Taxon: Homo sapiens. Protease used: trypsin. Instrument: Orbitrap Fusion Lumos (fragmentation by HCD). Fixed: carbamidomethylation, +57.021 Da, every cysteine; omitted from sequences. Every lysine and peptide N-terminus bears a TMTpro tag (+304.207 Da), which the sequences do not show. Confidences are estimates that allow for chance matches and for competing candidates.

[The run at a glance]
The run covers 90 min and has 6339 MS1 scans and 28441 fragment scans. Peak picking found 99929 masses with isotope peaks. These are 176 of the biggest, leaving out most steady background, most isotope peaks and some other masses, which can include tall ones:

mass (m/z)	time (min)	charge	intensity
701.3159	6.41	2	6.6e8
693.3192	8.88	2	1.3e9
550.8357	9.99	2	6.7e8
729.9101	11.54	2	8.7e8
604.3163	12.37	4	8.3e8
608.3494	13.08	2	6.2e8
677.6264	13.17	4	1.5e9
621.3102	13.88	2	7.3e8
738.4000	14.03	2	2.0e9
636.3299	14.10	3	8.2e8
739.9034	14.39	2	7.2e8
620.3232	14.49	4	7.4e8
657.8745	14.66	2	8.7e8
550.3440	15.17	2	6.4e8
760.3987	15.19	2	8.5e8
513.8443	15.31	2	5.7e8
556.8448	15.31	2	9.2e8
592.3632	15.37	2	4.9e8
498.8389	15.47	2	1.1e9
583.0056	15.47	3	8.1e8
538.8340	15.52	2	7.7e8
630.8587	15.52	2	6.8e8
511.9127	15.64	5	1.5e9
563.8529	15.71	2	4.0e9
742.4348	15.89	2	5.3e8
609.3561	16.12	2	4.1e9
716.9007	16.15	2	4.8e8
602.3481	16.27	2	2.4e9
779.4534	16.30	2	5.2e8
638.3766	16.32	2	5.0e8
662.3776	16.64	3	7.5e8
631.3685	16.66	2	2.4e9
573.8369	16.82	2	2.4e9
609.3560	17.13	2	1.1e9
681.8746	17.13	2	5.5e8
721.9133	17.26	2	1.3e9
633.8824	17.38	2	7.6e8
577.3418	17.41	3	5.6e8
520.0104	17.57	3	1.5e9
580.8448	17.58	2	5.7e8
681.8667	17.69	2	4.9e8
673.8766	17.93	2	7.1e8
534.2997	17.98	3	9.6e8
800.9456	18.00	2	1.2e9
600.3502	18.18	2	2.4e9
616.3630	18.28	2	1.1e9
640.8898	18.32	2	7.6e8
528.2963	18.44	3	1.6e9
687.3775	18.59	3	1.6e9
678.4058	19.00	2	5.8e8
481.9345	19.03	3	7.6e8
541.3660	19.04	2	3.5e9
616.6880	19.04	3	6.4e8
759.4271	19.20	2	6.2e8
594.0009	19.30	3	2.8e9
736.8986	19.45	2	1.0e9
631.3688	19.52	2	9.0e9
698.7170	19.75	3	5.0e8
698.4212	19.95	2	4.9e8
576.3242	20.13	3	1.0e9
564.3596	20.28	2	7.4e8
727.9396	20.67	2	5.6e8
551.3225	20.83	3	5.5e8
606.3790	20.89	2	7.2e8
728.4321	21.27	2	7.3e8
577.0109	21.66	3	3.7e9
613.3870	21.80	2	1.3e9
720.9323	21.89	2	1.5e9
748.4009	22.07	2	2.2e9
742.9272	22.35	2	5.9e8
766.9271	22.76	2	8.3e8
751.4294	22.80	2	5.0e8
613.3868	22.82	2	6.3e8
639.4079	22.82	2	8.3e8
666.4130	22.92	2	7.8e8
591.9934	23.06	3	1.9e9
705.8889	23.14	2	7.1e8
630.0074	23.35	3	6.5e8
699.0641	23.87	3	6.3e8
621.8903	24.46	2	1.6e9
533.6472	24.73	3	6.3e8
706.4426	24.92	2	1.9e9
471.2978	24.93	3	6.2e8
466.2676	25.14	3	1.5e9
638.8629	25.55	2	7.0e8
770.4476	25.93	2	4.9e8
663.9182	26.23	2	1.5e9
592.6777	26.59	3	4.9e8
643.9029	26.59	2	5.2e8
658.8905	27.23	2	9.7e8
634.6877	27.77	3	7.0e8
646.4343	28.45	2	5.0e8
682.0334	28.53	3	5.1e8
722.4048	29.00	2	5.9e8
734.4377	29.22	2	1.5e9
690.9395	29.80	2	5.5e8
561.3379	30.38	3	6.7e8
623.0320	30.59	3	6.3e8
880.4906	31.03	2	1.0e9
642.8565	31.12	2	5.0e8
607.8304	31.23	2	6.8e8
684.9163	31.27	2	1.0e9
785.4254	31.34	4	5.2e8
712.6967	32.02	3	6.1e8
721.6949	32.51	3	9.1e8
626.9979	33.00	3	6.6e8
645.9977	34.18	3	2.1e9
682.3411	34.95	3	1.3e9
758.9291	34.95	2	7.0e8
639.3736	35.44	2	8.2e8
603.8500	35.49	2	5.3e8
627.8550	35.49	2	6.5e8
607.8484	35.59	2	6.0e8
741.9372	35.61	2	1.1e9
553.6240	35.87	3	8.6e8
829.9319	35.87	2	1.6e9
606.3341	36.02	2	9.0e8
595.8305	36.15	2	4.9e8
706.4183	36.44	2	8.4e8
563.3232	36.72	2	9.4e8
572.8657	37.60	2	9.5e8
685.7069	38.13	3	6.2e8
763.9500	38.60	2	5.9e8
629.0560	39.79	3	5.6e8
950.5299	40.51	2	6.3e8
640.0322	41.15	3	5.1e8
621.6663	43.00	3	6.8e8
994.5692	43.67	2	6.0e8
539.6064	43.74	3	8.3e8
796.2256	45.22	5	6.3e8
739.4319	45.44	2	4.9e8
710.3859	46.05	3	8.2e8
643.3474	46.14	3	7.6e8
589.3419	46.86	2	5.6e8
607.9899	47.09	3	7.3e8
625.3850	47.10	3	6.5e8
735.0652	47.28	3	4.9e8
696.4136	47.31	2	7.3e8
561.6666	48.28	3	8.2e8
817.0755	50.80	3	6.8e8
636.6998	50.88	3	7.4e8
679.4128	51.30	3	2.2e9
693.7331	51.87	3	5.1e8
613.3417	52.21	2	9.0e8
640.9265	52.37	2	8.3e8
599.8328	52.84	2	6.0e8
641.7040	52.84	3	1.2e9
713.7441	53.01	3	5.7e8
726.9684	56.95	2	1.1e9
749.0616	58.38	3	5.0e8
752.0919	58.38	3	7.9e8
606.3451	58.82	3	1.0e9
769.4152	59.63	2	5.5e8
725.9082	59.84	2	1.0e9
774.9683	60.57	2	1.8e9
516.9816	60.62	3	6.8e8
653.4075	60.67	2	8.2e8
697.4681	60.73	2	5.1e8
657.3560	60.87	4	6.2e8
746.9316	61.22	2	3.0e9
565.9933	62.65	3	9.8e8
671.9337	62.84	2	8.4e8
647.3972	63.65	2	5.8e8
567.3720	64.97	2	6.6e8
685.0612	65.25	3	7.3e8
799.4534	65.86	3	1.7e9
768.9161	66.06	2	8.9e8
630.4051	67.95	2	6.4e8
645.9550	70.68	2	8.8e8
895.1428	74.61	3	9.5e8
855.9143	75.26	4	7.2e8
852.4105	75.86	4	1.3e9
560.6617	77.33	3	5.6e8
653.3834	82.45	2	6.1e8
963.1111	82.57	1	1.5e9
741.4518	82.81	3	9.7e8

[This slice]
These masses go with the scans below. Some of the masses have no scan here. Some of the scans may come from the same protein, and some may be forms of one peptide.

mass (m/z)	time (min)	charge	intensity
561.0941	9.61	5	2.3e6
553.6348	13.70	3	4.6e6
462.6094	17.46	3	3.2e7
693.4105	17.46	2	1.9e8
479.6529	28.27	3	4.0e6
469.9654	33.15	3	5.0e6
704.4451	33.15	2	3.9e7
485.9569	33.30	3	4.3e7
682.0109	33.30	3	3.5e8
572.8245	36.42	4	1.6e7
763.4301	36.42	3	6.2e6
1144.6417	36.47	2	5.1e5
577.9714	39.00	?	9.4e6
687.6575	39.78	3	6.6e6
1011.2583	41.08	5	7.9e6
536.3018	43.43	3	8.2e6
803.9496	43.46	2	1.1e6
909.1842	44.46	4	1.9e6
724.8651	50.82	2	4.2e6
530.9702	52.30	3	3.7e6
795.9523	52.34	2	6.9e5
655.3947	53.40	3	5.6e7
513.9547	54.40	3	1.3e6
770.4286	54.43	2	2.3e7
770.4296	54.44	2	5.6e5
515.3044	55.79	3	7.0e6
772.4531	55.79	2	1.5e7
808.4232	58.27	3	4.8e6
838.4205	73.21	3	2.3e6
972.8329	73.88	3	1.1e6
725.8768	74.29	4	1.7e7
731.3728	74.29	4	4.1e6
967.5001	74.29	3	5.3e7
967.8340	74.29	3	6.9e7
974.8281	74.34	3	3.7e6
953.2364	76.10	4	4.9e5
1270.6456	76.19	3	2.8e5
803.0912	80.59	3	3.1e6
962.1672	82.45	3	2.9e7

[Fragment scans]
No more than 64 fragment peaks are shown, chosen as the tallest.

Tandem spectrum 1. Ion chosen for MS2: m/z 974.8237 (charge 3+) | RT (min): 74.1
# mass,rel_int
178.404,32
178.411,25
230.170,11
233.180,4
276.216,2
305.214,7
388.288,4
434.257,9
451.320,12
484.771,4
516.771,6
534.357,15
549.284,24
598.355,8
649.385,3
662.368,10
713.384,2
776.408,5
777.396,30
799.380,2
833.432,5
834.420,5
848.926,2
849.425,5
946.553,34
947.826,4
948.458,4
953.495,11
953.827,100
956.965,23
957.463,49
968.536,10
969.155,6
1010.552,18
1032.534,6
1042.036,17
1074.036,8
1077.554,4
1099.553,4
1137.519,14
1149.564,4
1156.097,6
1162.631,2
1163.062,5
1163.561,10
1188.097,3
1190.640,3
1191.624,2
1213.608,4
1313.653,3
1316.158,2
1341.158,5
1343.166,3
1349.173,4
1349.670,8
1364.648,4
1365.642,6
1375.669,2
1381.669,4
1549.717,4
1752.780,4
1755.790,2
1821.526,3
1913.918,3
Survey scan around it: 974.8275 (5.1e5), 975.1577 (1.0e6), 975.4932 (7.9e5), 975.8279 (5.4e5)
Best candidate: EDLNGPFLNQLETDPSLDM[Oxidation]K with a sodium ion in place of a proton (+21.982 Da) (unlocalised)
Chance of being right: 0.90
Could also be: none found
From: Serine/arginine repetitive matrix protein 2 (SRRM2, Q9UQ35)
Fragment assignments: 305.214 tag ion; 434.257 b1; 451.320 y1; 534.357 y2-CH4SO; 549.284 b2; 598.355 y2; 649.385 y3-CH4SO; 662.368 b3; 713.384 y3; 776.408 b4; 833.432 b5; 946.553 y6-CH4SO; 953.495 parent-CH4SO(3+); 969.155 parent-NH3(3+); 1010.552 y6; 1042.036 y16-CH4SO(2+); 1074.036 y16(2+); 1077.554 b7; 1162.631 y8-CH4SO; 1190.640 b8; 1313.653 y9-CH4SO

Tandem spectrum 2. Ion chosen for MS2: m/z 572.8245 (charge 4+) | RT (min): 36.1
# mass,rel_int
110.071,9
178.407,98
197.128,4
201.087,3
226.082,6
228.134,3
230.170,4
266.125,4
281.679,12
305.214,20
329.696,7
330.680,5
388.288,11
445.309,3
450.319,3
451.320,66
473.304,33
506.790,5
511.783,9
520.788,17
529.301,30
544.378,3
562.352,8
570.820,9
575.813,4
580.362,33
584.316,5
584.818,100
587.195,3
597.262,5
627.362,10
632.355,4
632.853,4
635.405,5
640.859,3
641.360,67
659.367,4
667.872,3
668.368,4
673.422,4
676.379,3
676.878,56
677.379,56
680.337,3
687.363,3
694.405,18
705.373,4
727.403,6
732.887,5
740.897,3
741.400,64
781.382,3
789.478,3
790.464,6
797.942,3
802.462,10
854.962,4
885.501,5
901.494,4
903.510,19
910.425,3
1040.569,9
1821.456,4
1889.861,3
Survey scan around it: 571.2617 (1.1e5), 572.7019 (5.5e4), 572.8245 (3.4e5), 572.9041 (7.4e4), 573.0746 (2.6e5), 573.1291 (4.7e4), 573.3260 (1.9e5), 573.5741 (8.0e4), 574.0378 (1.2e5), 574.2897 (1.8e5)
Best candidate: PAVTETHQLAELNEK
Chance of being right: 0.99
Could also be: none found
From: Serine/arginine repetitive matrix protein 2 (SRRM2, Q9UQ35)
Fragment assignments: 110.071 Imm-H; 201.087 int. AE; 228.134 int. LN; 266.125 int. HQ; 281.679 y2-H2O(2+); 305.214 tag ion; 445.309 a2; 451.320 y1; 473.304 b2; 511.783 b7-H2O(2+); 520.788 b7(2+); 544.378 a3; 562.352 y2-H2O; 575.813 b8-H2O(2+); 580.362 y2; 584.818 b8(2+); 632.355 b9-H2O(2+); 632.853 b9-NH3(2+); 641.360 b9(2+); 667.872 b10-H2O(2+); 668.368 b10-NH3(2+); 673.422 b4; 676.878 b10(2+); 677.379 y3-NH3; 694.405 y3; 732.887 b11-NH3(2+); 741.400 b11(2+); 789.478 y4-H2O; 790.464 y4-NH3; 797.942 b12(2+); 802.462 b5; 854.962 b13(2+); 885.501 b6-H2O; 903.510 b6; 1040.569 b7

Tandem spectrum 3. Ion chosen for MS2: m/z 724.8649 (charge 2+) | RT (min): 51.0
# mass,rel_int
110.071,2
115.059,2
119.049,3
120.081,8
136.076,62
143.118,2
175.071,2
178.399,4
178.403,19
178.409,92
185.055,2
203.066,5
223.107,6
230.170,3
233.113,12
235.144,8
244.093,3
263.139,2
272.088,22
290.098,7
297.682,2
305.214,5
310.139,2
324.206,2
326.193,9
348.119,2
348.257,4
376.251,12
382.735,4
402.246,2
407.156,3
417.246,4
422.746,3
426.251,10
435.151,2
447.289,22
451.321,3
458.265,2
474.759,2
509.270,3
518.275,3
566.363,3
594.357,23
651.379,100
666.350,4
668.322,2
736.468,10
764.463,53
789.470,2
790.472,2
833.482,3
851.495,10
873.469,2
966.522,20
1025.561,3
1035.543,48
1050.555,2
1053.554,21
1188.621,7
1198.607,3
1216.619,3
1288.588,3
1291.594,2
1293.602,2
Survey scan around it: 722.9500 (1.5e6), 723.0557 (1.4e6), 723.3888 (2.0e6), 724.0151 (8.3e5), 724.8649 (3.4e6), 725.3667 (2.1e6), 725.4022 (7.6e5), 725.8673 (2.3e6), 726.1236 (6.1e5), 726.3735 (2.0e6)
Best candidate: AAFGISDSYVD
Chance of being right: 0.99
Could also be: none found
From: Serine/arginine repetitive matrix protein 2 (SRRM2, Q9UQ35)
Fragment assignments: 120.081 Imm-F; 136.076 Imm-Y; 175.071 int. SD-CO; 185.055 int. SD-H2O; 203.066 int. SD; 233.113 y2; 235.144 int. YV-CO; 263.139 int. YV; 272.088 int. SDS-H2O; 290.098 int. SDS; 305.214 tag ion; 348.257 a1; 376.251 b1; 447.289 b2; 566.363 a3; 594.357 b3; 651.379 b4; 736.468 a5; 764.463 b5; 833.482 b6-H2O; 851.495 b6; 966.522 b7; 1025.561 a8; 1035.543 b8-H2O; 1053.554 b8; 1188.621 a9; 1198.607 b9-H2O; 1216.619 b9

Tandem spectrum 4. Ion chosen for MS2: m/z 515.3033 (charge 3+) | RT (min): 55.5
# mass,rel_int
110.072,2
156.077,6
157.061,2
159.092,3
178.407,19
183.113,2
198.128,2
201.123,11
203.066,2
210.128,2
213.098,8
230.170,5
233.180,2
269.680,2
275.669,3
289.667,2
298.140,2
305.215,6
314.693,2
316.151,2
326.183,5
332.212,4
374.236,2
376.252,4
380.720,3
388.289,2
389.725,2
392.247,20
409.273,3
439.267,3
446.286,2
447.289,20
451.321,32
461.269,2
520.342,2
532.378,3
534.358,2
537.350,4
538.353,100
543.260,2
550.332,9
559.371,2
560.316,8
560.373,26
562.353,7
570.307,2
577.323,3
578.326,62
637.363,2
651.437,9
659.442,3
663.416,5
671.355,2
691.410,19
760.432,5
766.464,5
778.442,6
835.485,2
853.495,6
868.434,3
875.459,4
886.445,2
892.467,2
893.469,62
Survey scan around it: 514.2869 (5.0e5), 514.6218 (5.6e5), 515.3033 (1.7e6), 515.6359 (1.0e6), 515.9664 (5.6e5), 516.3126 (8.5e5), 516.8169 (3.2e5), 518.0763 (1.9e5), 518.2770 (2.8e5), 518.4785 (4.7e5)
Best candidate: SWLSDISK
Chance of being right: 0.99
Could also be: none found
From: Prolyl 3-hydroxylase OGFOD1 (OGFOD1, Q8N543)
Fragment assignments: 159.092 Imm-W; 183.113 int. LS-H2O; 201.123 int. LS; 203.066 int. SD; 269.680 y2(2+); 298.140 int. LSD-H2O; 305.215 tag ion; 316.151 int. LSD; 392.247 b1; 451.321 y1; 520.342 y2-H2O; 538.353 y2; 550.332 a2; 560.316 b2-H2O; 578.326 b2; 651.437 y3; 663.416 a3; 691.410 b3; 760.432 b4-H2O; 766.464 y4; 778.442 b4; 835.485 y5-H2O; 853.495 y5; 875.459 b5-H2O; 893.469 b5

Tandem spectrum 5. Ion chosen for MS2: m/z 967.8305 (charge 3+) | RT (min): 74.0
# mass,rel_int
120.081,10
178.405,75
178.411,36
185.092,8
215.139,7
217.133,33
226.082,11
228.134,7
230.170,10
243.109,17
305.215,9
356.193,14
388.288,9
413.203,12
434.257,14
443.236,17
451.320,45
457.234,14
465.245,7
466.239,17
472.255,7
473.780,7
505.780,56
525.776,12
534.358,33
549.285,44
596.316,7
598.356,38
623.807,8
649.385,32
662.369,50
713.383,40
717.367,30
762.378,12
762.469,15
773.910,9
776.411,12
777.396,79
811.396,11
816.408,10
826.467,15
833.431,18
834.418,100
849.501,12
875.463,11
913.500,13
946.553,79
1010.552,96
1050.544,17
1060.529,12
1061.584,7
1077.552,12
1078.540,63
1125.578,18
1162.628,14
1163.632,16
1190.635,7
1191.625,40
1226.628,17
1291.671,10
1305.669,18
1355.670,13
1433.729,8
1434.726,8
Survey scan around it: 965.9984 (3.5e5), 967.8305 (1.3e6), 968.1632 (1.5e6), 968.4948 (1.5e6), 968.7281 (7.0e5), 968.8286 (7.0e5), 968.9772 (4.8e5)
Against scan 1, the neutral mass is about 20.98 Da lighter. Shared peaks include that scan's b1, b2, b3, y1, y2, y3 and y6.
Best candidate: EDLN[Deamidated]GPFLNQLETDPSLDM[Oxidation]K
Chance of being right: 0.98
Could also be: none found
From: Serine/arginine repetitive matrix protein 2 (SRRM2, Q9UQ35)
Fragment assignments: 120.081 Imm-F; 185.092 int. PS; 228.134 int. LN; 243.109 int. NQ; 305.215 tag ion; 356.193 int. LNQ; 413.203 int. DPSL; 434.257 b1; 451.320 y1; 472.255 int. PFLN; 473.780 y6-CH4SO(2+); 505.780 y6(2+); 534.358 y2-CH4SO; 549.285 b2; 598.356 y2; 649.385 y3-CH4SO; 662.369 b3; 713.383 y3; 762.469 y4-CH4SO; 777.396 b4; 816.408 b5-H2O; 826.467 y4; 834.418 b5; 849.501 y5-CH4SO; 913.500 y5; 946.553 y6-CH4SO; 1010.552 y6; 1050.544 a7; 1060.529 b7-H2O; 1061.584 y7-CH4SO; 1078.540 b7; 1125.578 y7; 1162.628 y8-CH4SO; 1163.632 a8; 1191.625 b8; 1226.628 y8; 1291.671 y9-CH4SO; 1305.669 b9; 1355.670 y9; 1433.729 b10; 1434.726 b10 13C

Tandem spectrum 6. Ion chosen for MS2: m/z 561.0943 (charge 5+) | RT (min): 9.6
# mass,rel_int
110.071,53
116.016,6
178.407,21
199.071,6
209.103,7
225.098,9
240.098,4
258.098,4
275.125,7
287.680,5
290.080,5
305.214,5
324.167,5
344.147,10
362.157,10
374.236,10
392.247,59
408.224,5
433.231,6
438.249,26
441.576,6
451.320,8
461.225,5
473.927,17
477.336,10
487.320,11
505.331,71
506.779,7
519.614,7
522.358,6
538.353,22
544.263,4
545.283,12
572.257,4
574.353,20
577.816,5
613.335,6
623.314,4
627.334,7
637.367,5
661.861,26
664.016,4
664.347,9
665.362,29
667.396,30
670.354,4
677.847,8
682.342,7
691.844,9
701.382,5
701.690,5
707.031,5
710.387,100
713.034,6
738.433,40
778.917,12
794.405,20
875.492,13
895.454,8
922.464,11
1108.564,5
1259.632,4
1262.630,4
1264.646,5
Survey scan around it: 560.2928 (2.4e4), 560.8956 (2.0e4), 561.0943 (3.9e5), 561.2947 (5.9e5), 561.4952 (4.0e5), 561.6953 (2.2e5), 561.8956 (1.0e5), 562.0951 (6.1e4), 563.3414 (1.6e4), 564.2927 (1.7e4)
Best candidate: SLCEQVSHHPPAAAHHAESK
Chance of being right: 0.99
Could also be: none found
From: Oxysterol-binding protein 1 (OSBP, P22059)
Fragment assignments: 110.071 Imm-H; 209.103 int. AH; 225.098 int. SH; 275.125 int. HH; 290.080 int. CE; 305.214 tag ion; 324.167 int. VSH; 344.147 int. SHH-H2O; 362.157 int. SHH; 392.247 b1; 408.224 int. PPAAA; 438.249 y5(2+); 441.576 y10(3+); 451.320 y1; 461.225 int. VSHH; 473.927 y11(3+); 477.336 a2; 487.320 b2-H2O; 505.331 b2; 506.779 y6(2+); 519.614 y12(3+); 538.353 y2; 545.283 int. PPAAAH; 577.816 y8(2+); 613.335 y9(2+); 623.314 b8(2+); 627.334 y15(3+); 637.367 a3; 661.861 y10(2+); 665.362 b3; 667.396 y3; 691.844 b9(2+); 701.382 y11-H2O(2+); 710.387 y11(2+); 713.034 y17(3+); 738.433 y4; 778.917 y12(2+); 794.405 b4; 875.492 y5; 895.454 b14(2+); 922.464 b5; 1108.564 b7

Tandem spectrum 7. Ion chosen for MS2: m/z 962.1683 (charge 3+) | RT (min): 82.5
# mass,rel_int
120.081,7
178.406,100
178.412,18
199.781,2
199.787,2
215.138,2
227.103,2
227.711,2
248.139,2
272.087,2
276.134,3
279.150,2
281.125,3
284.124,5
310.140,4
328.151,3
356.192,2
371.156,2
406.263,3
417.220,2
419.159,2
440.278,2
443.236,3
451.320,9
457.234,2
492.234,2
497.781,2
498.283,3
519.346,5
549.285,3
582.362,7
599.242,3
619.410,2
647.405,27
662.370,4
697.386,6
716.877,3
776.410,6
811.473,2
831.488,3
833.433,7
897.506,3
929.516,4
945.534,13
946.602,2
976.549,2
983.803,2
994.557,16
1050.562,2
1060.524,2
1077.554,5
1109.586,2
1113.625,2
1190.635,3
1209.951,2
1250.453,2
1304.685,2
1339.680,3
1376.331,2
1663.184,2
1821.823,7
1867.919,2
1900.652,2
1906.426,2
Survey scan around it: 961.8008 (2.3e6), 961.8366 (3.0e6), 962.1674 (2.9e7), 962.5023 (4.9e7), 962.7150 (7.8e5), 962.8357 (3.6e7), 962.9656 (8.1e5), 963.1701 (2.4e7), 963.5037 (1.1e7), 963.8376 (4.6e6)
Compared with scan 5, this peptide measures about 16.99 Da lighter. The peaks in common include that scan's b2, b3 and y1.
Best candidate: EDLNGPFLNQLETDPSLDMK
Chance of being right: 0.99
Could also be: none found
From: Serine/arginine repetitive matrix protein 2 (SRRM2, Q9UQ35)
Fragment assignments: 120.081 Imm-F; 356.192 int. LNQ; 406.263 a1; 451.320 y1; 497.781 y6(2+); 549.285 b2; 582.362 y2; 662.370 b3; 697.386 y3; 776.410 b4; 833.433 b5; 897.506 y5; 976.549 y6-H2O; 994.557 y6; 1060.524 b7-NH3; 1077.554 b7; 1109.586 y7; 1190.635 b8; 1304.685 b9; 1339.680 y9

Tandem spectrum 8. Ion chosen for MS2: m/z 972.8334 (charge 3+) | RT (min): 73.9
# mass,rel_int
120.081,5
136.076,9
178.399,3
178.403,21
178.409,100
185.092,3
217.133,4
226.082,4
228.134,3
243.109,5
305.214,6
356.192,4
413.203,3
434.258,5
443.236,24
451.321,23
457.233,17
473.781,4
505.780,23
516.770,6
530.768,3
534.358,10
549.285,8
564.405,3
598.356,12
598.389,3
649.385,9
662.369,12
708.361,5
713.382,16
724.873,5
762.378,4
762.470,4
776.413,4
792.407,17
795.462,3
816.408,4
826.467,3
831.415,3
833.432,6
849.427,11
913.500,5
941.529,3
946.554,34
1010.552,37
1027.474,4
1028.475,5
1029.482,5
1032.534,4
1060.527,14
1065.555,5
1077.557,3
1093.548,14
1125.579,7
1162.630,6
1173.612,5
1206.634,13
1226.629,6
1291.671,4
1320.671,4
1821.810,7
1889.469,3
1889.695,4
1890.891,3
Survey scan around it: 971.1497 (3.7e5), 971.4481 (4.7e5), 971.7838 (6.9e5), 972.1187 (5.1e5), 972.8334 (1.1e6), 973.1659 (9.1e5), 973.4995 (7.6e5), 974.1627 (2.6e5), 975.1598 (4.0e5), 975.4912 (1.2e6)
Against scan 1, the neutral mass is about 5.97 Da lighter. Shared peaks include that scan's b2, b3, b4, b5, y1, y2, y3 and y6.
Best candidate: EDLNGP[Oxidation]FLNQLETDPSLDM[Oxidation]K
Chance of being right: 0.70
Could also be: none found
From: Serine/arginine repetitive matrix protein 2 (SRRM2, Q9UQ35), if the peptide is right
Fragment assignments: 120.081 Imm-F; 305.214 tag ion; 356.192 int. LNQ; 413.203 int. DPSL; 434.258 b1; 451.321 y1; 473.781 y6-CH4SO(2+); 505.780 y6(2+); 534.358 y2-CH4SO; 549.285 b2; 598.356 y2; 649.385 y3-CH4SO; 662.369 b3; 713.382 y3; 762.470 y4-CH4SO; 776.413 b4; 816.408 b5-NH3; 826.467 y4; 833.432 b5; 913.500 y5; 946.554 y6-CH4SO; 1010.552 y6; 1065.555 a7; 1093.548 b7; 1125.579 y7; 1162.630 y8-CH4SO; 1206.634 b8; 1226.629 y8; 1291.671 y9-CH4SO; 1320.671 b9

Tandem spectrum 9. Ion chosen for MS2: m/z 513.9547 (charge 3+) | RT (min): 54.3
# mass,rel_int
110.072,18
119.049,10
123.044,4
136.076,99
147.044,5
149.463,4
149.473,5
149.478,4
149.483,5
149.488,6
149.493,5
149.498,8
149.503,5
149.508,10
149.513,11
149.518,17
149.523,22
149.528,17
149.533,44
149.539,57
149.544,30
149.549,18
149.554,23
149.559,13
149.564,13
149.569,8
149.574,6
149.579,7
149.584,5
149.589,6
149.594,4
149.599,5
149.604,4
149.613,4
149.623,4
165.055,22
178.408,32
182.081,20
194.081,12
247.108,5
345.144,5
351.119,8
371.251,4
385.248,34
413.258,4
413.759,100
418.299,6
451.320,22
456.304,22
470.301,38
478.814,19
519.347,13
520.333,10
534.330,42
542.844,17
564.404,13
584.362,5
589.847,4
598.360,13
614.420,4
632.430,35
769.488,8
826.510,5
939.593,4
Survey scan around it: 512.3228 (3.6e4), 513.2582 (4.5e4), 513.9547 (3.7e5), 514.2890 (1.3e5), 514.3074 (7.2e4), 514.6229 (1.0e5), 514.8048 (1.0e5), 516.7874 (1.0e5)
Best candidate: LTLHGLQQYY
Chance of being right: 0.99
Could also be: none found
From: ATP-dependent RNA helicase DDX39A (DDX39A, O00148) (or a close relative)
Fragment assignments: 110.072 Imm-H; 136.076 Imm-Y; 182.081 y1; 345.144 y2; 385.248 b4(2+); 413.759 b5(2+); 418.299 b1; 470.301 b6(2+); 519.347 b2; 534.330 b7(2+); 589.847 b8-NH3(2+); 598.360 b8(2+); 614.420 b3-H2O; 632.430 b3; 769.488 b4; 826.510 b5; 939.593 b6

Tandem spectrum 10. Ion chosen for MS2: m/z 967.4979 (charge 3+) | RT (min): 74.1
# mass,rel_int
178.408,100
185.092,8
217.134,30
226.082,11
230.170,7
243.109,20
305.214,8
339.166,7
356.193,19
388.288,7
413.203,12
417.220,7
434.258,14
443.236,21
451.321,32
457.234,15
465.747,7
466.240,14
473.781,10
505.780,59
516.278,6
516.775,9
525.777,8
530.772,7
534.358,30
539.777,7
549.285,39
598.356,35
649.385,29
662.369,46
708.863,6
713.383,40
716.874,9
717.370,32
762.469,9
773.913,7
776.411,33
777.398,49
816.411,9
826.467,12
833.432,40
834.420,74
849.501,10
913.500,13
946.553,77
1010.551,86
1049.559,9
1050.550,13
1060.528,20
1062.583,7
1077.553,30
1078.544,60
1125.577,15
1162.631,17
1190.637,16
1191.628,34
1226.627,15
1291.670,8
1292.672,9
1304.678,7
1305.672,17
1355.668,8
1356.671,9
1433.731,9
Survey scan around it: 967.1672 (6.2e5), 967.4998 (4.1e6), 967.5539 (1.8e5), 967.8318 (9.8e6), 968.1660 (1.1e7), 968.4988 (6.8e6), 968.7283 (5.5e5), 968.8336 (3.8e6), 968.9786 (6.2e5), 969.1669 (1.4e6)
Relative to scan 5, the neutral mass is about 1.00 Da lighter. Recurring here: that scan's y3, y4, y5, y6, y6(2+), y7, y8 and y9. Moved by the same mass: scan 5's b4 to 776.411, b5 to 833.432, b7 to 1077.553, b8 to 1190.637, b9 to 1304.678.
Best candidate: EDLNGPFLNQLETDPSLDM[Oxidation]K
Chance of being right: 0.99
Could also be: none found
From: Serine/arginine repetitive matrix protein 2 (SRRM2, Q9UQ35)
Fragment assignments: 305.214 tag ion; 356.193 int. LNQ; 413.203 int. DPSL; 434.258 b1; 451.321 y1; 473.781 y6-CH4SO(2+); 505.780 y6(2+); 534.358 y2-CH4SO; 549.285 b2; 598.356 y2; 649.385 y3-CH4SO; 662.369 b3; 713.383 y3; 762.469 y4-CH4SO; 776.411 b4; 816.411 b5-NH3; 826.467 y4; 833.432 b5; 849.501 y5-CH4SO; 913.500 y5; 946.553 y6-CH4SO; 1010.551 y6; 1049.559 a7; 1060.528 b7-NH3; 1077.553 b7; 1125.577 y7; 1162.631 y8-CH4SO; 1190.637 b8; 1226.627 y8; 1291.670 y9-CH4SO; 1292.672 y9-CH4SO 13C; 1304.678 b9; 1355.668 y9; 1356.671 y9 13C

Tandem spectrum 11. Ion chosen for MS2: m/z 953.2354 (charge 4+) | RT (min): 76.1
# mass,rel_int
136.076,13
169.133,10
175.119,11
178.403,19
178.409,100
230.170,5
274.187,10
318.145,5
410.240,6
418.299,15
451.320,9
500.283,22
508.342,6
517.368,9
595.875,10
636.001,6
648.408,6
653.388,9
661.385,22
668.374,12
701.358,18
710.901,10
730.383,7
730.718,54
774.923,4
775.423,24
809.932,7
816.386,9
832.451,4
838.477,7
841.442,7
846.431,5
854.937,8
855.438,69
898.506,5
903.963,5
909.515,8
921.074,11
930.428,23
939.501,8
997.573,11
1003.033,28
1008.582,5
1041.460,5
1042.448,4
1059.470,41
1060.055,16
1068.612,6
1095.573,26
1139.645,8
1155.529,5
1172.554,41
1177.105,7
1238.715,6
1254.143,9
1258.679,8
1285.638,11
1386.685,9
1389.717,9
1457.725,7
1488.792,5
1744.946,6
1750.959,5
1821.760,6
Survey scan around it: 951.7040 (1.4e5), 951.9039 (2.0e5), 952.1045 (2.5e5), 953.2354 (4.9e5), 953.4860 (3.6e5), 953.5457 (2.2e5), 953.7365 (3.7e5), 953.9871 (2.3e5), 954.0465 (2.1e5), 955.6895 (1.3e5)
Best candidate: LQDPKDDECPVVNAYATLIENDSNPEVR
Chance of being right: 0.99
Could also be: none found
From: Condensin complex subunit 3 (NCAPG, Q9BPX3)
Fragment assignments: 136.076 Imm-Y; 175.119 y1; 274.187 y2; 410.240 int. PVVN; 418.299 b1; 500.283 y4; 595.875 b5(2+); 653.388 b6(2+); 661.385 b3; 701.358 y6; 710.901 b7(2+); 775.423 b8(2+); 816.386 y7; 855.438 b9(2+); 903.963 b10(2+); 930.428 y8; 1003.033 b12(2+); 1041.460 y9-H2O; 1042.448 y9-NH3; 1059.470 y9; 1060.055 b13(2+); 1095.573 b14(2+); 1155.529 y10-NH3; 1172.554 y10; 1177.105 b15(2+); 1254.143 b17-H2O(2+); 1285.638 y11; 1386.685 y12; 1457.725 y13

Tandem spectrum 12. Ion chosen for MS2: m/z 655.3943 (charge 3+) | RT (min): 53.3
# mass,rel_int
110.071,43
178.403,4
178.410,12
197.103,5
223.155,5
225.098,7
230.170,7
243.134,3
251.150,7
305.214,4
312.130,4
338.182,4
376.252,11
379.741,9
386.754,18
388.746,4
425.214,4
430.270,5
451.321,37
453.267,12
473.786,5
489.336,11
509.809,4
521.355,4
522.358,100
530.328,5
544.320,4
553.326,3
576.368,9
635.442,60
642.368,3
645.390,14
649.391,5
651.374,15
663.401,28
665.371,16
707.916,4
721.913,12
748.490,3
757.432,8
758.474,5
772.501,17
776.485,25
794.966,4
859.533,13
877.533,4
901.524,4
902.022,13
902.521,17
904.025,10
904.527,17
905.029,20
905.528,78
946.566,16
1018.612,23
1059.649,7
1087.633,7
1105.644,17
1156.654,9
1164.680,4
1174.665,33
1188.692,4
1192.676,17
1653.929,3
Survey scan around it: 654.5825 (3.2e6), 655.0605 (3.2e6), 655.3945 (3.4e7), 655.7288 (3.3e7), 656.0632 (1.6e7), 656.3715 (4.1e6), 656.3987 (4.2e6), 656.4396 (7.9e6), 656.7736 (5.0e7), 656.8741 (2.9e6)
Best candidate: ALSSLELSSHLAK
Chance of being right: 0.99
Could also be: none found
From: Condensin complex subunit 3 (NCAPG, Q9BPX3)
Fragment assignments: 110.071 Imm-H; 197.103 int. SH-CO; 223.155 int. HL-CO; 225.098 int. SH; 243.134 int. LE; 251.150 int. HL; 305.214 tag ion; 312.130 int. SSH; 338.182 int. SHL; 376.252 b1; 386.754 y4(2+); 425.214 int. LSSH; 430.270 y5(2+); 451.321 y1; 473.786 y6(2+); 489.336 b2; 522.358 y2; 530.328 y7(2+); 576.368 b3; 635.442 y3; 645.390 b4-H2O; 649.391 parent-H2O(3+); 663.401 b4; 665.371 b10(2+); 721.913 b11(2+); 748.490 a5; 757.432 b12(2+); 758.474 b5-H2O; 772.501 y4; 776.485 b5; 794.966 y12(2+); 859.533 y5; 877.533 a6; 905.528 b6; 946.566 y6; 1018.612 b7; 1059.649 y7; 1087.633 b8-H2O; 1105.644 b8; 1164.680 a9; 1174.665 b9-H2O; 1188.692 y8; 1192.676 b9

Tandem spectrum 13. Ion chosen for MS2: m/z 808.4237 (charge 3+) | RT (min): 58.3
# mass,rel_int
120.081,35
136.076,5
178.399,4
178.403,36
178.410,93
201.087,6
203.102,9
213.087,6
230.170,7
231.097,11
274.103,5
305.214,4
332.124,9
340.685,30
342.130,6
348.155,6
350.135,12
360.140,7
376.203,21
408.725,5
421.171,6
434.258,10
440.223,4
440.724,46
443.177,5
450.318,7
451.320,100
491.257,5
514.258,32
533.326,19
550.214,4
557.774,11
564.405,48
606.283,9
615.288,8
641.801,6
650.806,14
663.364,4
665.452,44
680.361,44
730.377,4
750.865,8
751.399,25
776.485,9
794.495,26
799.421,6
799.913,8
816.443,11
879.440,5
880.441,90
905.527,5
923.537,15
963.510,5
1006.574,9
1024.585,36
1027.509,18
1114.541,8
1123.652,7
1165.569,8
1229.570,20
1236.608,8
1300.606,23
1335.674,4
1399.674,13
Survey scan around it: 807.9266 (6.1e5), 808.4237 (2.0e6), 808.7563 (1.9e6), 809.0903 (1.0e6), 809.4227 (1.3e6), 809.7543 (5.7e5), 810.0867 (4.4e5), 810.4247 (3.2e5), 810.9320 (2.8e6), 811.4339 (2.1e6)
Best candidate: EVM[Oxidation]AEFSDAVTEETLK
Chance of being right: 0.99
Could also be: none found
From: Prolyl 3-hydroxylase OGFOD1 (OGFOD1, Q8N543)
Fragment assignments: 120.081 Imm-F; 201.087 int. AE; 203.102 int. TE-CO; 213.087 int. TE-H2O; 231.097 int. TE; 274.103 int. SDA; 305.214 tag ion; 332.124 int. FSD-H2O; 342.130 int. TEE-H2O; 348.155 int. AEF; 350.135 int. FSD; 360.140 int. TEE; 421.171 int. FSDA; 434.258 b1; 451.320 y1; 533.326 b2; 564.405 y2; 665.452 y3; 680.361 b3; 751.399 b4; 776.485 y4-H2O; 794.495 y4; 816.443 b5-CH4SO; 880.441 b5; 905.527 y5-H2O; 923.537 y5; 963.510 b6-CH4SO; 1006.574 y6-H2O; 1024.585 y6; 1027.509 b6; 1114.541 b7; 1123.652 y7; 1165.569 b8-CH4SO; 1229.570 b8; 1236.608 b9-CH4SO; 1300.606 b9; 1335.674 b10-CH4SO; 1399.674 b10

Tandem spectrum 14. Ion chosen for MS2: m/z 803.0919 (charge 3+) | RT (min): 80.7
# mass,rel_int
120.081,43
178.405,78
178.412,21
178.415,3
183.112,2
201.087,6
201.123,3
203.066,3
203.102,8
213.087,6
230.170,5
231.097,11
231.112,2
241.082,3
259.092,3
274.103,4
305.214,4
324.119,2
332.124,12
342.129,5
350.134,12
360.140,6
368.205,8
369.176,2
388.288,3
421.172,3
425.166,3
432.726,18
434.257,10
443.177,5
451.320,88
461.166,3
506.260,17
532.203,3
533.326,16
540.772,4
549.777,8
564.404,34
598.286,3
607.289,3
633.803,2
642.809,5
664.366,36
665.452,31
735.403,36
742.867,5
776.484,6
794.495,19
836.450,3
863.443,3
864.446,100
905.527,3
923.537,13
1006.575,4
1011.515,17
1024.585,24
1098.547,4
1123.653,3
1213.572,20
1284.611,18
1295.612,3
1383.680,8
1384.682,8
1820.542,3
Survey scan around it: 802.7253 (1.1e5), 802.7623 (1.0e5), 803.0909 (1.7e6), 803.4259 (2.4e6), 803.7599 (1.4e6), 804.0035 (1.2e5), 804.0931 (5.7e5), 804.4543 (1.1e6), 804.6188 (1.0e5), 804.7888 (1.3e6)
Relative to scan 13, the neutral mass is about 16.00 Da lighter. Recurring here: that scan's b2, y1, y2, y3, y4, y5, y6 and y7. Moved by the same mass: scan 13's b3 to 664.366, b4 to 735.403, b5 to 864.446, b6 to 1011.515, b7 to 1098.547.
Best candidate: EVMAEFSDAVTEETLK
Chance of being right: 0.99
Could also be: none found
From: Prolyl 3-hydroxylase OGFOD1 (OGFOD1, Q8N543)
Fragment assignments: 120.081 Imm-F; 183.112 int. VT-H2O; 201.087 int. AE; 201.123 int. VT; 203.066 int. SD; 203.102 int. TE-CO; 213.087 int. TE-H2O; 231.097 int. TE; 241.082 int. EE-H2O; 259.092 int. EE; 274.103 int. SDA; 305.214 tag ion; 332.124 int. FSD-H2O; 342.129 int. TEE-H2O; 350.134 int. FSD; 360.140 int. TEE; 421.172 int. FSDA; 434.257 b1; 451.320 y1; 533.326 b2; 564.404 y2; 664.366 b3; 665.452 y3; 735.403 b4; 776.484 y4-H2O; 794.495 y4; 836.450 a5; 863.443 y13-H2O(2+); 864.446 b5; 905.527 y5-H2O; 923.537 y5; 1006.575 y6-H2O; 1011.515 b6; 1024.585 y6; 1098.547 b7; 1123.653 y7; 1213.572 b8; 1284.611 b9; 1383.680 b10; 1384.682 b10 13C

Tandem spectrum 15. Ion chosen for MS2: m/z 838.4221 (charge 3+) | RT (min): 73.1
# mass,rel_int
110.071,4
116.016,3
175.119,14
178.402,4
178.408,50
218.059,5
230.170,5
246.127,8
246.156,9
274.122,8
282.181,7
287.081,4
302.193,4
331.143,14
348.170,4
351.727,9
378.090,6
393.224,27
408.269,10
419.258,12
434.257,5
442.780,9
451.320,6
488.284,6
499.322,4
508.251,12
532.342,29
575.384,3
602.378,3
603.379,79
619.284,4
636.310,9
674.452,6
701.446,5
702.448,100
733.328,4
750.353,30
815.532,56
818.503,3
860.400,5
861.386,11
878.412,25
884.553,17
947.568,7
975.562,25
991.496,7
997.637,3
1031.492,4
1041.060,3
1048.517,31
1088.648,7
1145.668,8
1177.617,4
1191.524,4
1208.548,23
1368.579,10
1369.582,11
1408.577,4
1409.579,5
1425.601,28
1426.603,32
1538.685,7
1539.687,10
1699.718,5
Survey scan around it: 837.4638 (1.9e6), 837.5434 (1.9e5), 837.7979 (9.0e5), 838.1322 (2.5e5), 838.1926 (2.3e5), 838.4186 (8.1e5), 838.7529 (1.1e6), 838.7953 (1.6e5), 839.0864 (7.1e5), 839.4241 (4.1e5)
Best candidate: NLAVLCLGCCGLQNQDFAR
Chance of being right: 0.99
Could also be: none found
From: Condensin complex subunit 3 (NCAPG, Q9BPX3)
Fragment assignments: 175.119 y1; 218.059 int. GC; 246.127 int. LC-CO; 246.156 y2; 274.122 int. LC; 331.143 int. CLG; 378.090 int. GCC; 393.224 y3; 419.258 b1; 508.251 y4; 532.342 b2; 575.384 a3; 603.379 b3; 619.284 y5-NH3; 636.310 y5; 674.452 a4; 702.448 b4; 733.328 y6-NH3; 750.353 y6; 815.532 b5; 860.400 y7-H2O; 861.386 y7-NH3; 878.412 y7; 947.568 a6; 975.562 b6; 991.496 y8; 1031.492 y9-NH3; 1048.517 y9; 1088.648 b7; 1145.668 b8; 1191.524 y10-NH3; 1208.548 y10; 1368.579 y11; 1369.582 y11 13C; 1408.577 y12-NH3; 1409.579 y12-NH3 13C; 1425.601 y12; 1426.603 y12 13C; 1538.685 y13; 1539.687 y13 13C

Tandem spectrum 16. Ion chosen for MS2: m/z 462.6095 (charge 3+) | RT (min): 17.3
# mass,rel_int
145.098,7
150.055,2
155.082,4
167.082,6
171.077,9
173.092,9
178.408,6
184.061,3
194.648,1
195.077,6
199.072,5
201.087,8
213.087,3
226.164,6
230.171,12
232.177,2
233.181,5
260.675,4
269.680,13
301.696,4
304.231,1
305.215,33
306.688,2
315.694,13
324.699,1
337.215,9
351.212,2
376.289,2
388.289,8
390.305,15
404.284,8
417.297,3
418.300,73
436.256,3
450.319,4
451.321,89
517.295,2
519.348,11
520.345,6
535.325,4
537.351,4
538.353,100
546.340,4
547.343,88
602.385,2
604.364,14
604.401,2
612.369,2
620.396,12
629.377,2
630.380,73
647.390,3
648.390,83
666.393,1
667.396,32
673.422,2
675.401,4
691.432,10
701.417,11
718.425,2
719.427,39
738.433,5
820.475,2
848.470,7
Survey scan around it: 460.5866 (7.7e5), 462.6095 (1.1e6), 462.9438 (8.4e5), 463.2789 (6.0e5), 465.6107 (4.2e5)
Best candidate: LETAESK
Chance of being right: 0.99
Could also be: none found
From: Serine/arginine repetitive matrix protein 2 (SRRM2, Q9UQ35)
Fragment assignments: 145.098 int. TA-CO; 155.082 int. TA-H2O; 173.092 int. TA; 201.087 int. AE; 226.164 y1(2+); 260.675 y2-H2O(2+); 269.680 y2(2+); 305.215 tag ion; 390.305 a1; 418.300 b1; 451.321 y1; 519.348 a2; 520.345 y2-H2O; 538.353 y2; 547.343 b2; 620.396 a3; 630.380 b3-H2O; 648.390 b3; 667.396 y3; 691.432 a4; 701.417 b4-H2O; 719.427 b4; 738.433 y4; 820.475 a5; 848.470 b5

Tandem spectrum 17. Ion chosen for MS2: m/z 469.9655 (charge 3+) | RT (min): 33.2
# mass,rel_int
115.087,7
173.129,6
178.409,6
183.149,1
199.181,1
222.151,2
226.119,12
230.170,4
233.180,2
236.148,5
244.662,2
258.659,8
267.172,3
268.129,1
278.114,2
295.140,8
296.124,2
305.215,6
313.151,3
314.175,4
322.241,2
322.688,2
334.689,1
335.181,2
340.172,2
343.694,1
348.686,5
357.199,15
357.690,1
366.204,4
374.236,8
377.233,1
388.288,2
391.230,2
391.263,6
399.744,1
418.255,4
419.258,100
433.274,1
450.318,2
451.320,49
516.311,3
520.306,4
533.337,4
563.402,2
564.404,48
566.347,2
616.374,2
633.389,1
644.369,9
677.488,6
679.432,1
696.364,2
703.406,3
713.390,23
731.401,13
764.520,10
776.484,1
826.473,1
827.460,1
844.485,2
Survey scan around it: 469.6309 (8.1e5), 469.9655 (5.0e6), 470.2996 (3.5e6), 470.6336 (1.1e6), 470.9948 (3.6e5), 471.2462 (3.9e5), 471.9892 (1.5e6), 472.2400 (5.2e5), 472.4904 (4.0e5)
Best candidate: NPQSILK
Chance of being right: 0.90
Could also be: none found
Fragment assignments: 226.119 int. PQ; 295.140 int. PQS-H2O; 305.215 tag ion; 313.151 int. PQS; 391.263 a1; 419.258 b1; 451.320 y1; 516.311 b2; 564.404 y2; 616.374 a3; 644.369 b3; 677.488 y3; 703.406 a4; 713.390 b4-H2O; 731.401 b4; 764.520 y4; 826.473 b5-H2O; 827.460 b5-NH3; 844.485 b5

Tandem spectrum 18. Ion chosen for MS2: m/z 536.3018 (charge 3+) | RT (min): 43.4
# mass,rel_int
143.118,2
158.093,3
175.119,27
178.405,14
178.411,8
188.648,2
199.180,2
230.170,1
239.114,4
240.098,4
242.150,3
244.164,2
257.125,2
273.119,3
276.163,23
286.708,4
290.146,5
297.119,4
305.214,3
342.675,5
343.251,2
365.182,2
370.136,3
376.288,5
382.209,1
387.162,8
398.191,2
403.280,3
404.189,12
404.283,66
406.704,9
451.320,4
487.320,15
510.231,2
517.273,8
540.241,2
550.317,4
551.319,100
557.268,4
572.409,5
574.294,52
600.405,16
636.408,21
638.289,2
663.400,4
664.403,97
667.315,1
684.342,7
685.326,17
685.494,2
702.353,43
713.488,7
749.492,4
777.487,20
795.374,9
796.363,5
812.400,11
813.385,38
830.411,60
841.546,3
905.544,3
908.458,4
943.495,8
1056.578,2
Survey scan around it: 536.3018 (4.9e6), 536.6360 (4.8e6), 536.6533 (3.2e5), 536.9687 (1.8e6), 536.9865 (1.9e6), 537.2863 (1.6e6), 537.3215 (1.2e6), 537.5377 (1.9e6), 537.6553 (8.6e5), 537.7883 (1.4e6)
Best candidate: VM[Oxidation]LLQQGLNDR
Chance of being right: 0.99
Could also be: none found
From: Condensin complex subunit 3 (NCAPG, Q9BPX3)
Fragment assignments: 158.093 y1-NH3; 175.119 y1; 242.150 int. LQ; 257.125 int. QQ; 273.119 y2-NH3; 290.146 y2; 305.214 tag ion; 342.675 y6-H2O(2+); 376.288 a1; 387.162 y3-NH3; 404.189 y3; 404.283 b1; 406.704 y7-H2O(2+); 487.320 b2-CH4SO; 517.273 y4; 551.319 b2; 557.268 y5-NH3; 574.294 y5; 600.405 b3-CH4SO; 636.408 a3; 664.403 b3; 684.342 y6-H2O; 685.326 y6-NH3; 702.353 y6; 713.488 b4-CH4SO; 749.492 a4; 777.487 b4; 812.400 y7-H2O; 813.385 y7-NH3; 830.411 y7; 841.546 b5-CH4SO; 905.544 b5; 943.495 y8; 1056.578 y9

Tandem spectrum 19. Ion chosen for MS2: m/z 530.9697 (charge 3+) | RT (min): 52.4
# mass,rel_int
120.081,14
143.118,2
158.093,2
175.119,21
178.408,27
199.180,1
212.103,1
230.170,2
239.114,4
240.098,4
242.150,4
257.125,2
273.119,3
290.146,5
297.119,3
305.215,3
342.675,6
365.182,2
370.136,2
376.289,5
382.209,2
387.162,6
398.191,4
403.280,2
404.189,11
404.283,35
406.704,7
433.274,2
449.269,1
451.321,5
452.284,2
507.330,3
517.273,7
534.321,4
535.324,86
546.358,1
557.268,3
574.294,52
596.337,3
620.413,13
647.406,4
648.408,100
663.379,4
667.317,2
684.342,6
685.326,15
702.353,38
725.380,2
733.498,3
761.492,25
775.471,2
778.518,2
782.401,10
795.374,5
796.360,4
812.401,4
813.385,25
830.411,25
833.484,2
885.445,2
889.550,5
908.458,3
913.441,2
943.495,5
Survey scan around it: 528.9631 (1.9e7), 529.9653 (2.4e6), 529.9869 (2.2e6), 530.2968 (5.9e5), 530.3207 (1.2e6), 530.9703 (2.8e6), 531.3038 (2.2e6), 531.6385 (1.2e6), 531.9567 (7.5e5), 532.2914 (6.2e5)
Relative to scan 18, the neutral mass is about 16.00 Da lighter. Recurring here: that scan's y1, y2, y3, y4, y5, y6, y7 and y8. Shifted by that mass: scan 18's b2 to 535.324, b3 to 648.408, b4 to 761.492, b5 to 889.550.
Best candidate: VMLLQQGLNDR
Chance of being right: 0.99
Could also be: none found
From: Condensin complex subunit 3 (NCAPG, Q9BPX3)
Fragment assignments: 158.093 y1-NH3; 175.119 y1; 242.150 int. LQ; 257.125 int. QQ; 273.119 y2-NH3; 290.146 y2; 305.215 tag ion; 342.675 y6-H2O(2+); 376.289 a1; 387.162 y3-NH3; 404.189 y3; 404.283 b1; 406.704 y7-H2O(2+); 507.330 a2; 517.273 y4; 535.324 b2; 557.268 y5-NH3; 574.294 y5; 620.413 a3; 648.408 b3; 684.342 y6-H2O; 685.326 y6-NH3; 702.353 y6; 733.498 a4; 761.492 b4; 812.401 y7-H2O; 813.385 y7-NH3; 830.411 y7; 889.550 b5; 943.495 y8

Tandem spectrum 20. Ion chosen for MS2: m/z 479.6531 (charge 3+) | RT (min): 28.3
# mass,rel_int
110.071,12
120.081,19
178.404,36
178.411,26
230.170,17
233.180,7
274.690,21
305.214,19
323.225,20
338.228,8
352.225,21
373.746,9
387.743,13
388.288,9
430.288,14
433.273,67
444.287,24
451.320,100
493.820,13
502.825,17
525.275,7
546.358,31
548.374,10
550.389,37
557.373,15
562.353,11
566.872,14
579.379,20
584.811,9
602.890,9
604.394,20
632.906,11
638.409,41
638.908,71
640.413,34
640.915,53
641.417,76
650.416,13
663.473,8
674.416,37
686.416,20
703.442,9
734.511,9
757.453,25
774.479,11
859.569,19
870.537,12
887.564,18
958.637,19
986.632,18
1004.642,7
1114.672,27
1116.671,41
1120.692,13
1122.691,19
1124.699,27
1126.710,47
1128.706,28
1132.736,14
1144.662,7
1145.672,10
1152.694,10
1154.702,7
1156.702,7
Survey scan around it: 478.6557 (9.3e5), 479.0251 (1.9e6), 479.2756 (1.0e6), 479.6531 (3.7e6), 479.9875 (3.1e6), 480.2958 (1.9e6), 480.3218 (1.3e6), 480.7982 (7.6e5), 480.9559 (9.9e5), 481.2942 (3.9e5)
Best candidate: RIEAIVK
Chance of being right: 0.98
Could also be: none found
From: NADH dehydrogenase [ubiquinone] flavoprotein 2, mitochondrial (NDUFV2, P19404)
Fragment assignments: 305.214 tag ion; 352.225 b3(2+); 387.743 b4(2+); 444.287 b5(2+); 451.320 y1; 493.820 b6(2+); 550.389 y2; 557.373 b2-NH3; 663.473 y3; 686.416 b3-NH3; 703.442 b3; 734.511 y4; 757.453 b4-NH3; 774.479 b4; 859.569 a5; 870.537 b5-NH3; 887.564 b5; 958.637 a6; 986.632 b6

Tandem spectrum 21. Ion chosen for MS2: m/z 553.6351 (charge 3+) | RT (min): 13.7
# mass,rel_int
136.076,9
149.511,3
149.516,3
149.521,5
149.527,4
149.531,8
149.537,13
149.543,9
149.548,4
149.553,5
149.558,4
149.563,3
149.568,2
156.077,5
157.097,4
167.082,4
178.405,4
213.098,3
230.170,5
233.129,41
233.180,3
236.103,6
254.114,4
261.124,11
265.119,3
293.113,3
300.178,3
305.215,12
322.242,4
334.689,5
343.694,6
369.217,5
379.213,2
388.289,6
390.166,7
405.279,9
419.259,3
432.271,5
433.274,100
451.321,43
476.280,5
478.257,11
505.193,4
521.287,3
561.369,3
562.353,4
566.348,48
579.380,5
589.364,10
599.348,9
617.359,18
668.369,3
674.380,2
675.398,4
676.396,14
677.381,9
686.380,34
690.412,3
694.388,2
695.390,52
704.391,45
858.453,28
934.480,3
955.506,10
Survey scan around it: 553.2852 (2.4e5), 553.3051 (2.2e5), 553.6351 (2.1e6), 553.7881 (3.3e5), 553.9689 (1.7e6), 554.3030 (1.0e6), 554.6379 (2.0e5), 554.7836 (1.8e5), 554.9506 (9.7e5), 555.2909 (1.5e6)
Best candidate: QPSSPYEDK
Chance of being right: 0.99
Could also be: none found
From: Serine/arginine repetitive matrix protein 2 (SRRM2, Q9UQ35)
Fragment assignments: 136.076 Imm-Y; 233.129 int. PY-CO; 261.124 int. PY; 265.119 int. YE-CO; 293.113 int. YE; 305.215 tag ion; 390.166 int. PYE; 405.279 a1; 433.274 b1; 451.321 y1; 478.257 y5(2+); 505.193 int. PYED; 566.348 y2; 589.364 a3; 599.348 b3-H2O; 617.359 b3; 676.396 a4; 677.381 y3-H2O; 686.380 b4-H2O; 695.390 y3; 704.391 b4; 858.453 y4; 955.506 y5

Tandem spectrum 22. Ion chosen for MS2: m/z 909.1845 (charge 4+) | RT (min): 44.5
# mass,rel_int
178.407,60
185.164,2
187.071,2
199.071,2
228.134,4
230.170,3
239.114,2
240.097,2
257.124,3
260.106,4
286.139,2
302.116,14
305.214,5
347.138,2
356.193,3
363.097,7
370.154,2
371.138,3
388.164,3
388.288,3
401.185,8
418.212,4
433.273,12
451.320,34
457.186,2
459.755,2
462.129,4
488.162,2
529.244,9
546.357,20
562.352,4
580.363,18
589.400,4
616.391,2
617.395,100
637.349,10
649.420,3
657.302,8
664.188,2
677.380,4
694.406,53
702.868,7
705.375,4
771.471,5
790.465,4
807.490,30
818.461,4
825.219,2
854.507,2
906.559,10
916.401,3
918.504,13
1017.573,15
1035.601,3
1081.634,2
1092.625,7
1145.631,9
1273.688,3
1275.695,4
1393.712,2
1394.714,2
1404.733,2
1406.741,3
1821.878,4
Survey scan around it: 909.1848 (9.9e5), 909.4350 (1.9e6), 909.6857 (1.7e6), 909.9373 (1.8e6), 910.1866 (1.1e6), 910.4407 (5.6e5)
Best candidate: QLAPGM[Oxidation]VQQMQSVCSDCN[Deamidated]GEGEVINEK
Chance of being right: 0.90
Could also be: none found
From: DnaJ homolog subfamily A member 2 (DNAJA2, O60884)
Fragment assignments: 187.071 int. GE; 228.134 int. VQ; 257.124 int. QQ; 260.106 int. QM; 286.139 int. GEV; 302.116 int. PGM[Oxidation]; 305.214 tag ion; 347.138 int. MQS; 356.193 int. VQQ; 363.097 int. CSD; 388.164 int. QQM; 401.185 int. PGM[Oxidation]V; 433.273 b1; 451.320 y1; 462.129 int. CN[Deamidated]GE; 529.244 int. PGM[Oxidation]VQ; 546.357 b2; 562.352 y2-H2O; 580.363 y2; 589.400 a3; 617.395 b3; 657.302 int. PGM[Oxidation]VQQ; 677.380 y3-NH3; 694.406 y3; 771.471 b5; 790.465 y4-NH3; 807.490 y4; 854.507 b6-CH4SO; 906.559 y5; 918.504 b6; 1017.573 b7; 1035.601 y6; 1081.634 b8-CH4SO; 1092.625 y7; 1145.631 b8; 1273.688 b9; 1393.712 y10; 1394.714 y10 13C; 1404.733 b10

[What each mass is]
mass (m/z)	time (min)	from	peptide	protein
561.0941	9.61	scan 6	SLCEQVSHHPPAAAHHAESK	OSBP
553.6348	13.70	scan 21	QPSSPYEDK	SRRM2
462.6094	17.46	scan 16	LETAESK	SRRM2
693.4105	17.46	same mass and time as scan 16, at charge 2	LETAESK	SRRM2
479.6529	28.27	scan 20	RIEAIVK	NDUFV2
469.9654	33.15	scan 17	NPQSILK	-
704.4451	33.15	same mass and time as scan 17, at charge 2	NPQSILK	-
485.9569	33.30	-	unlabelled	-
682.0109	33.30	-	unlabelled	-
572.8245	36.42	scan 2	PAVTETHQLAELNEK	SRRM2
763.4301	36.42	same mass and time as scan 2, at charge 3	PAVTETHQLAELNEK	SRRM2
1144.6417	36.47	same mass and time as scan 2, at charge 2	PAVTETHQLAELNEK	SRRM2
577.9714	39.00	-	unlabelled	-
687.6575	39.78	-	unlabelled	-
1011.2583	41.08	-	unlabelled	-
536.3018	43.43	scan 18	VM[Oxidation]LLQQGLNDR	NCAPG
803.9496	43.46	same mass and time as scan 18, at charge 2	VM[Oxidation]LLQQGLNDR	NCAPG
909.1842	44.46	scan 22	QLAPGM[Oxidation]VQQMQSVCSDCN[Deamidated]GEGEVINEK	DNAJA2
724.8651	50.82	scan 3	AAFGISDSYVD	SRRM2
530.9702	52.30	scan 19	VMLLQQGLNDR	NCAPG
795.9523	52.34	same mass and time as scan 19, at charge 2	VMLLQQGLNDR	NCAPG
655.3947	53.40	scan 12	ALSSLELSSHLAK	NCAPG
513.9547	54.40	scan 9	LTLHGLQQYY	DDX39A (or a close relative)
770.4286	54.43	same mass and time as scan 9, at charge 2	LTLHGLQQYY	DDX39A (or a close relative)
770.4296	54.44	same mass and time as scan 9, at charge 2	LTLHGLQQYY	DDX39A (or a close relative)
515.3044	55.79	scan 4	SWLSDISK	OGFOD1
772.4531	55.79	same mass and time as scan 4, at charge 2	SWLSDISK	OGFOD1
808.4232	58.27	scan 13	EVM[Oxidation]AEFSDAVTEETLK	OGFOD1
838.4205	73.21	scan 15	NLAVLCLGCCGLQNQDFAR	NCAPG
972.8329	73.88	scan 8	EDLNGP[Oxidation]FLNQLETDPSLDM[Oxidation]K (uncertain)	SRRM2, if the peptide is right
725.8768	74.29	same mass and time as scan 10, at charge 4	EDLNGPFLNQLETDPSLDM[Oxidation]K	SRRM2
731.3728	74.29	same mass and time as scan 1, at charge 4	EDLNGPFLNQLETDPSLDM[Oxidation]K with a sodium ion in place of a proton (+21.982 Da); the site is not settled	SRRM2
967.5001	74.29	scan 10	EDLNGPFLNQLETDPSLDM[Oxidation]K	SRRM2
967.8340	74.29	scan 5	EDLN[Deamidated]GPFLNQLETDPSLDM[Oxidation]K	SRRM2
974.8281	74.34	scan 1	EDLNGPFLNQLETDPSLDM[Oxidation]K, carrying a sodium ion in place of a proton (+21.982 Da) at an undetermined site	SRRM2
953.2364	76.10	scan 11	LQDPKDDECPVVNAYATLIENDSNPEVR	NCAPG
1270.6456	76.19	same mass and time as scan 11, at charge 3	LQDPKDDECPVVNAYATLIENDSNPEVR	NCAPG
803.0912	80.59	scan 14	EVMAEFSDAVTEETLK	OGFOD1
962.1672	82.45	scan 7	EDLNGPFLNQLETDPSLDMK	SRRM2

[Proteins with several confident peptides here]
- Scans 1, 2, 3, 5, 7, 10, 16 and 21: 5 peptides of Serine/arginine repetitive matrix protein 2 (SRRM2, Q9UQ35). These scans cover residues 116-130, 137-147, 330-338, 1159-1165 and 1353-1372 of its 2752 residues. Scan 8 may belong here too.
- Scans 4, 13 and 14: 2 peptides of Prolyl 3-hydroxylase OGFOD1 (OGFOD1, Q8N543). These scans cover residues 21-36 and 125-132 of its 542 residues.
- Scans 11, 12, 15, 18 and 19: 4 peptides of Condensin complex subunit 3 (NCAPG, Q9BPX3). These scans cover residues 169-196, 247-257, 602-620 and 853-865 of its 1015 residues.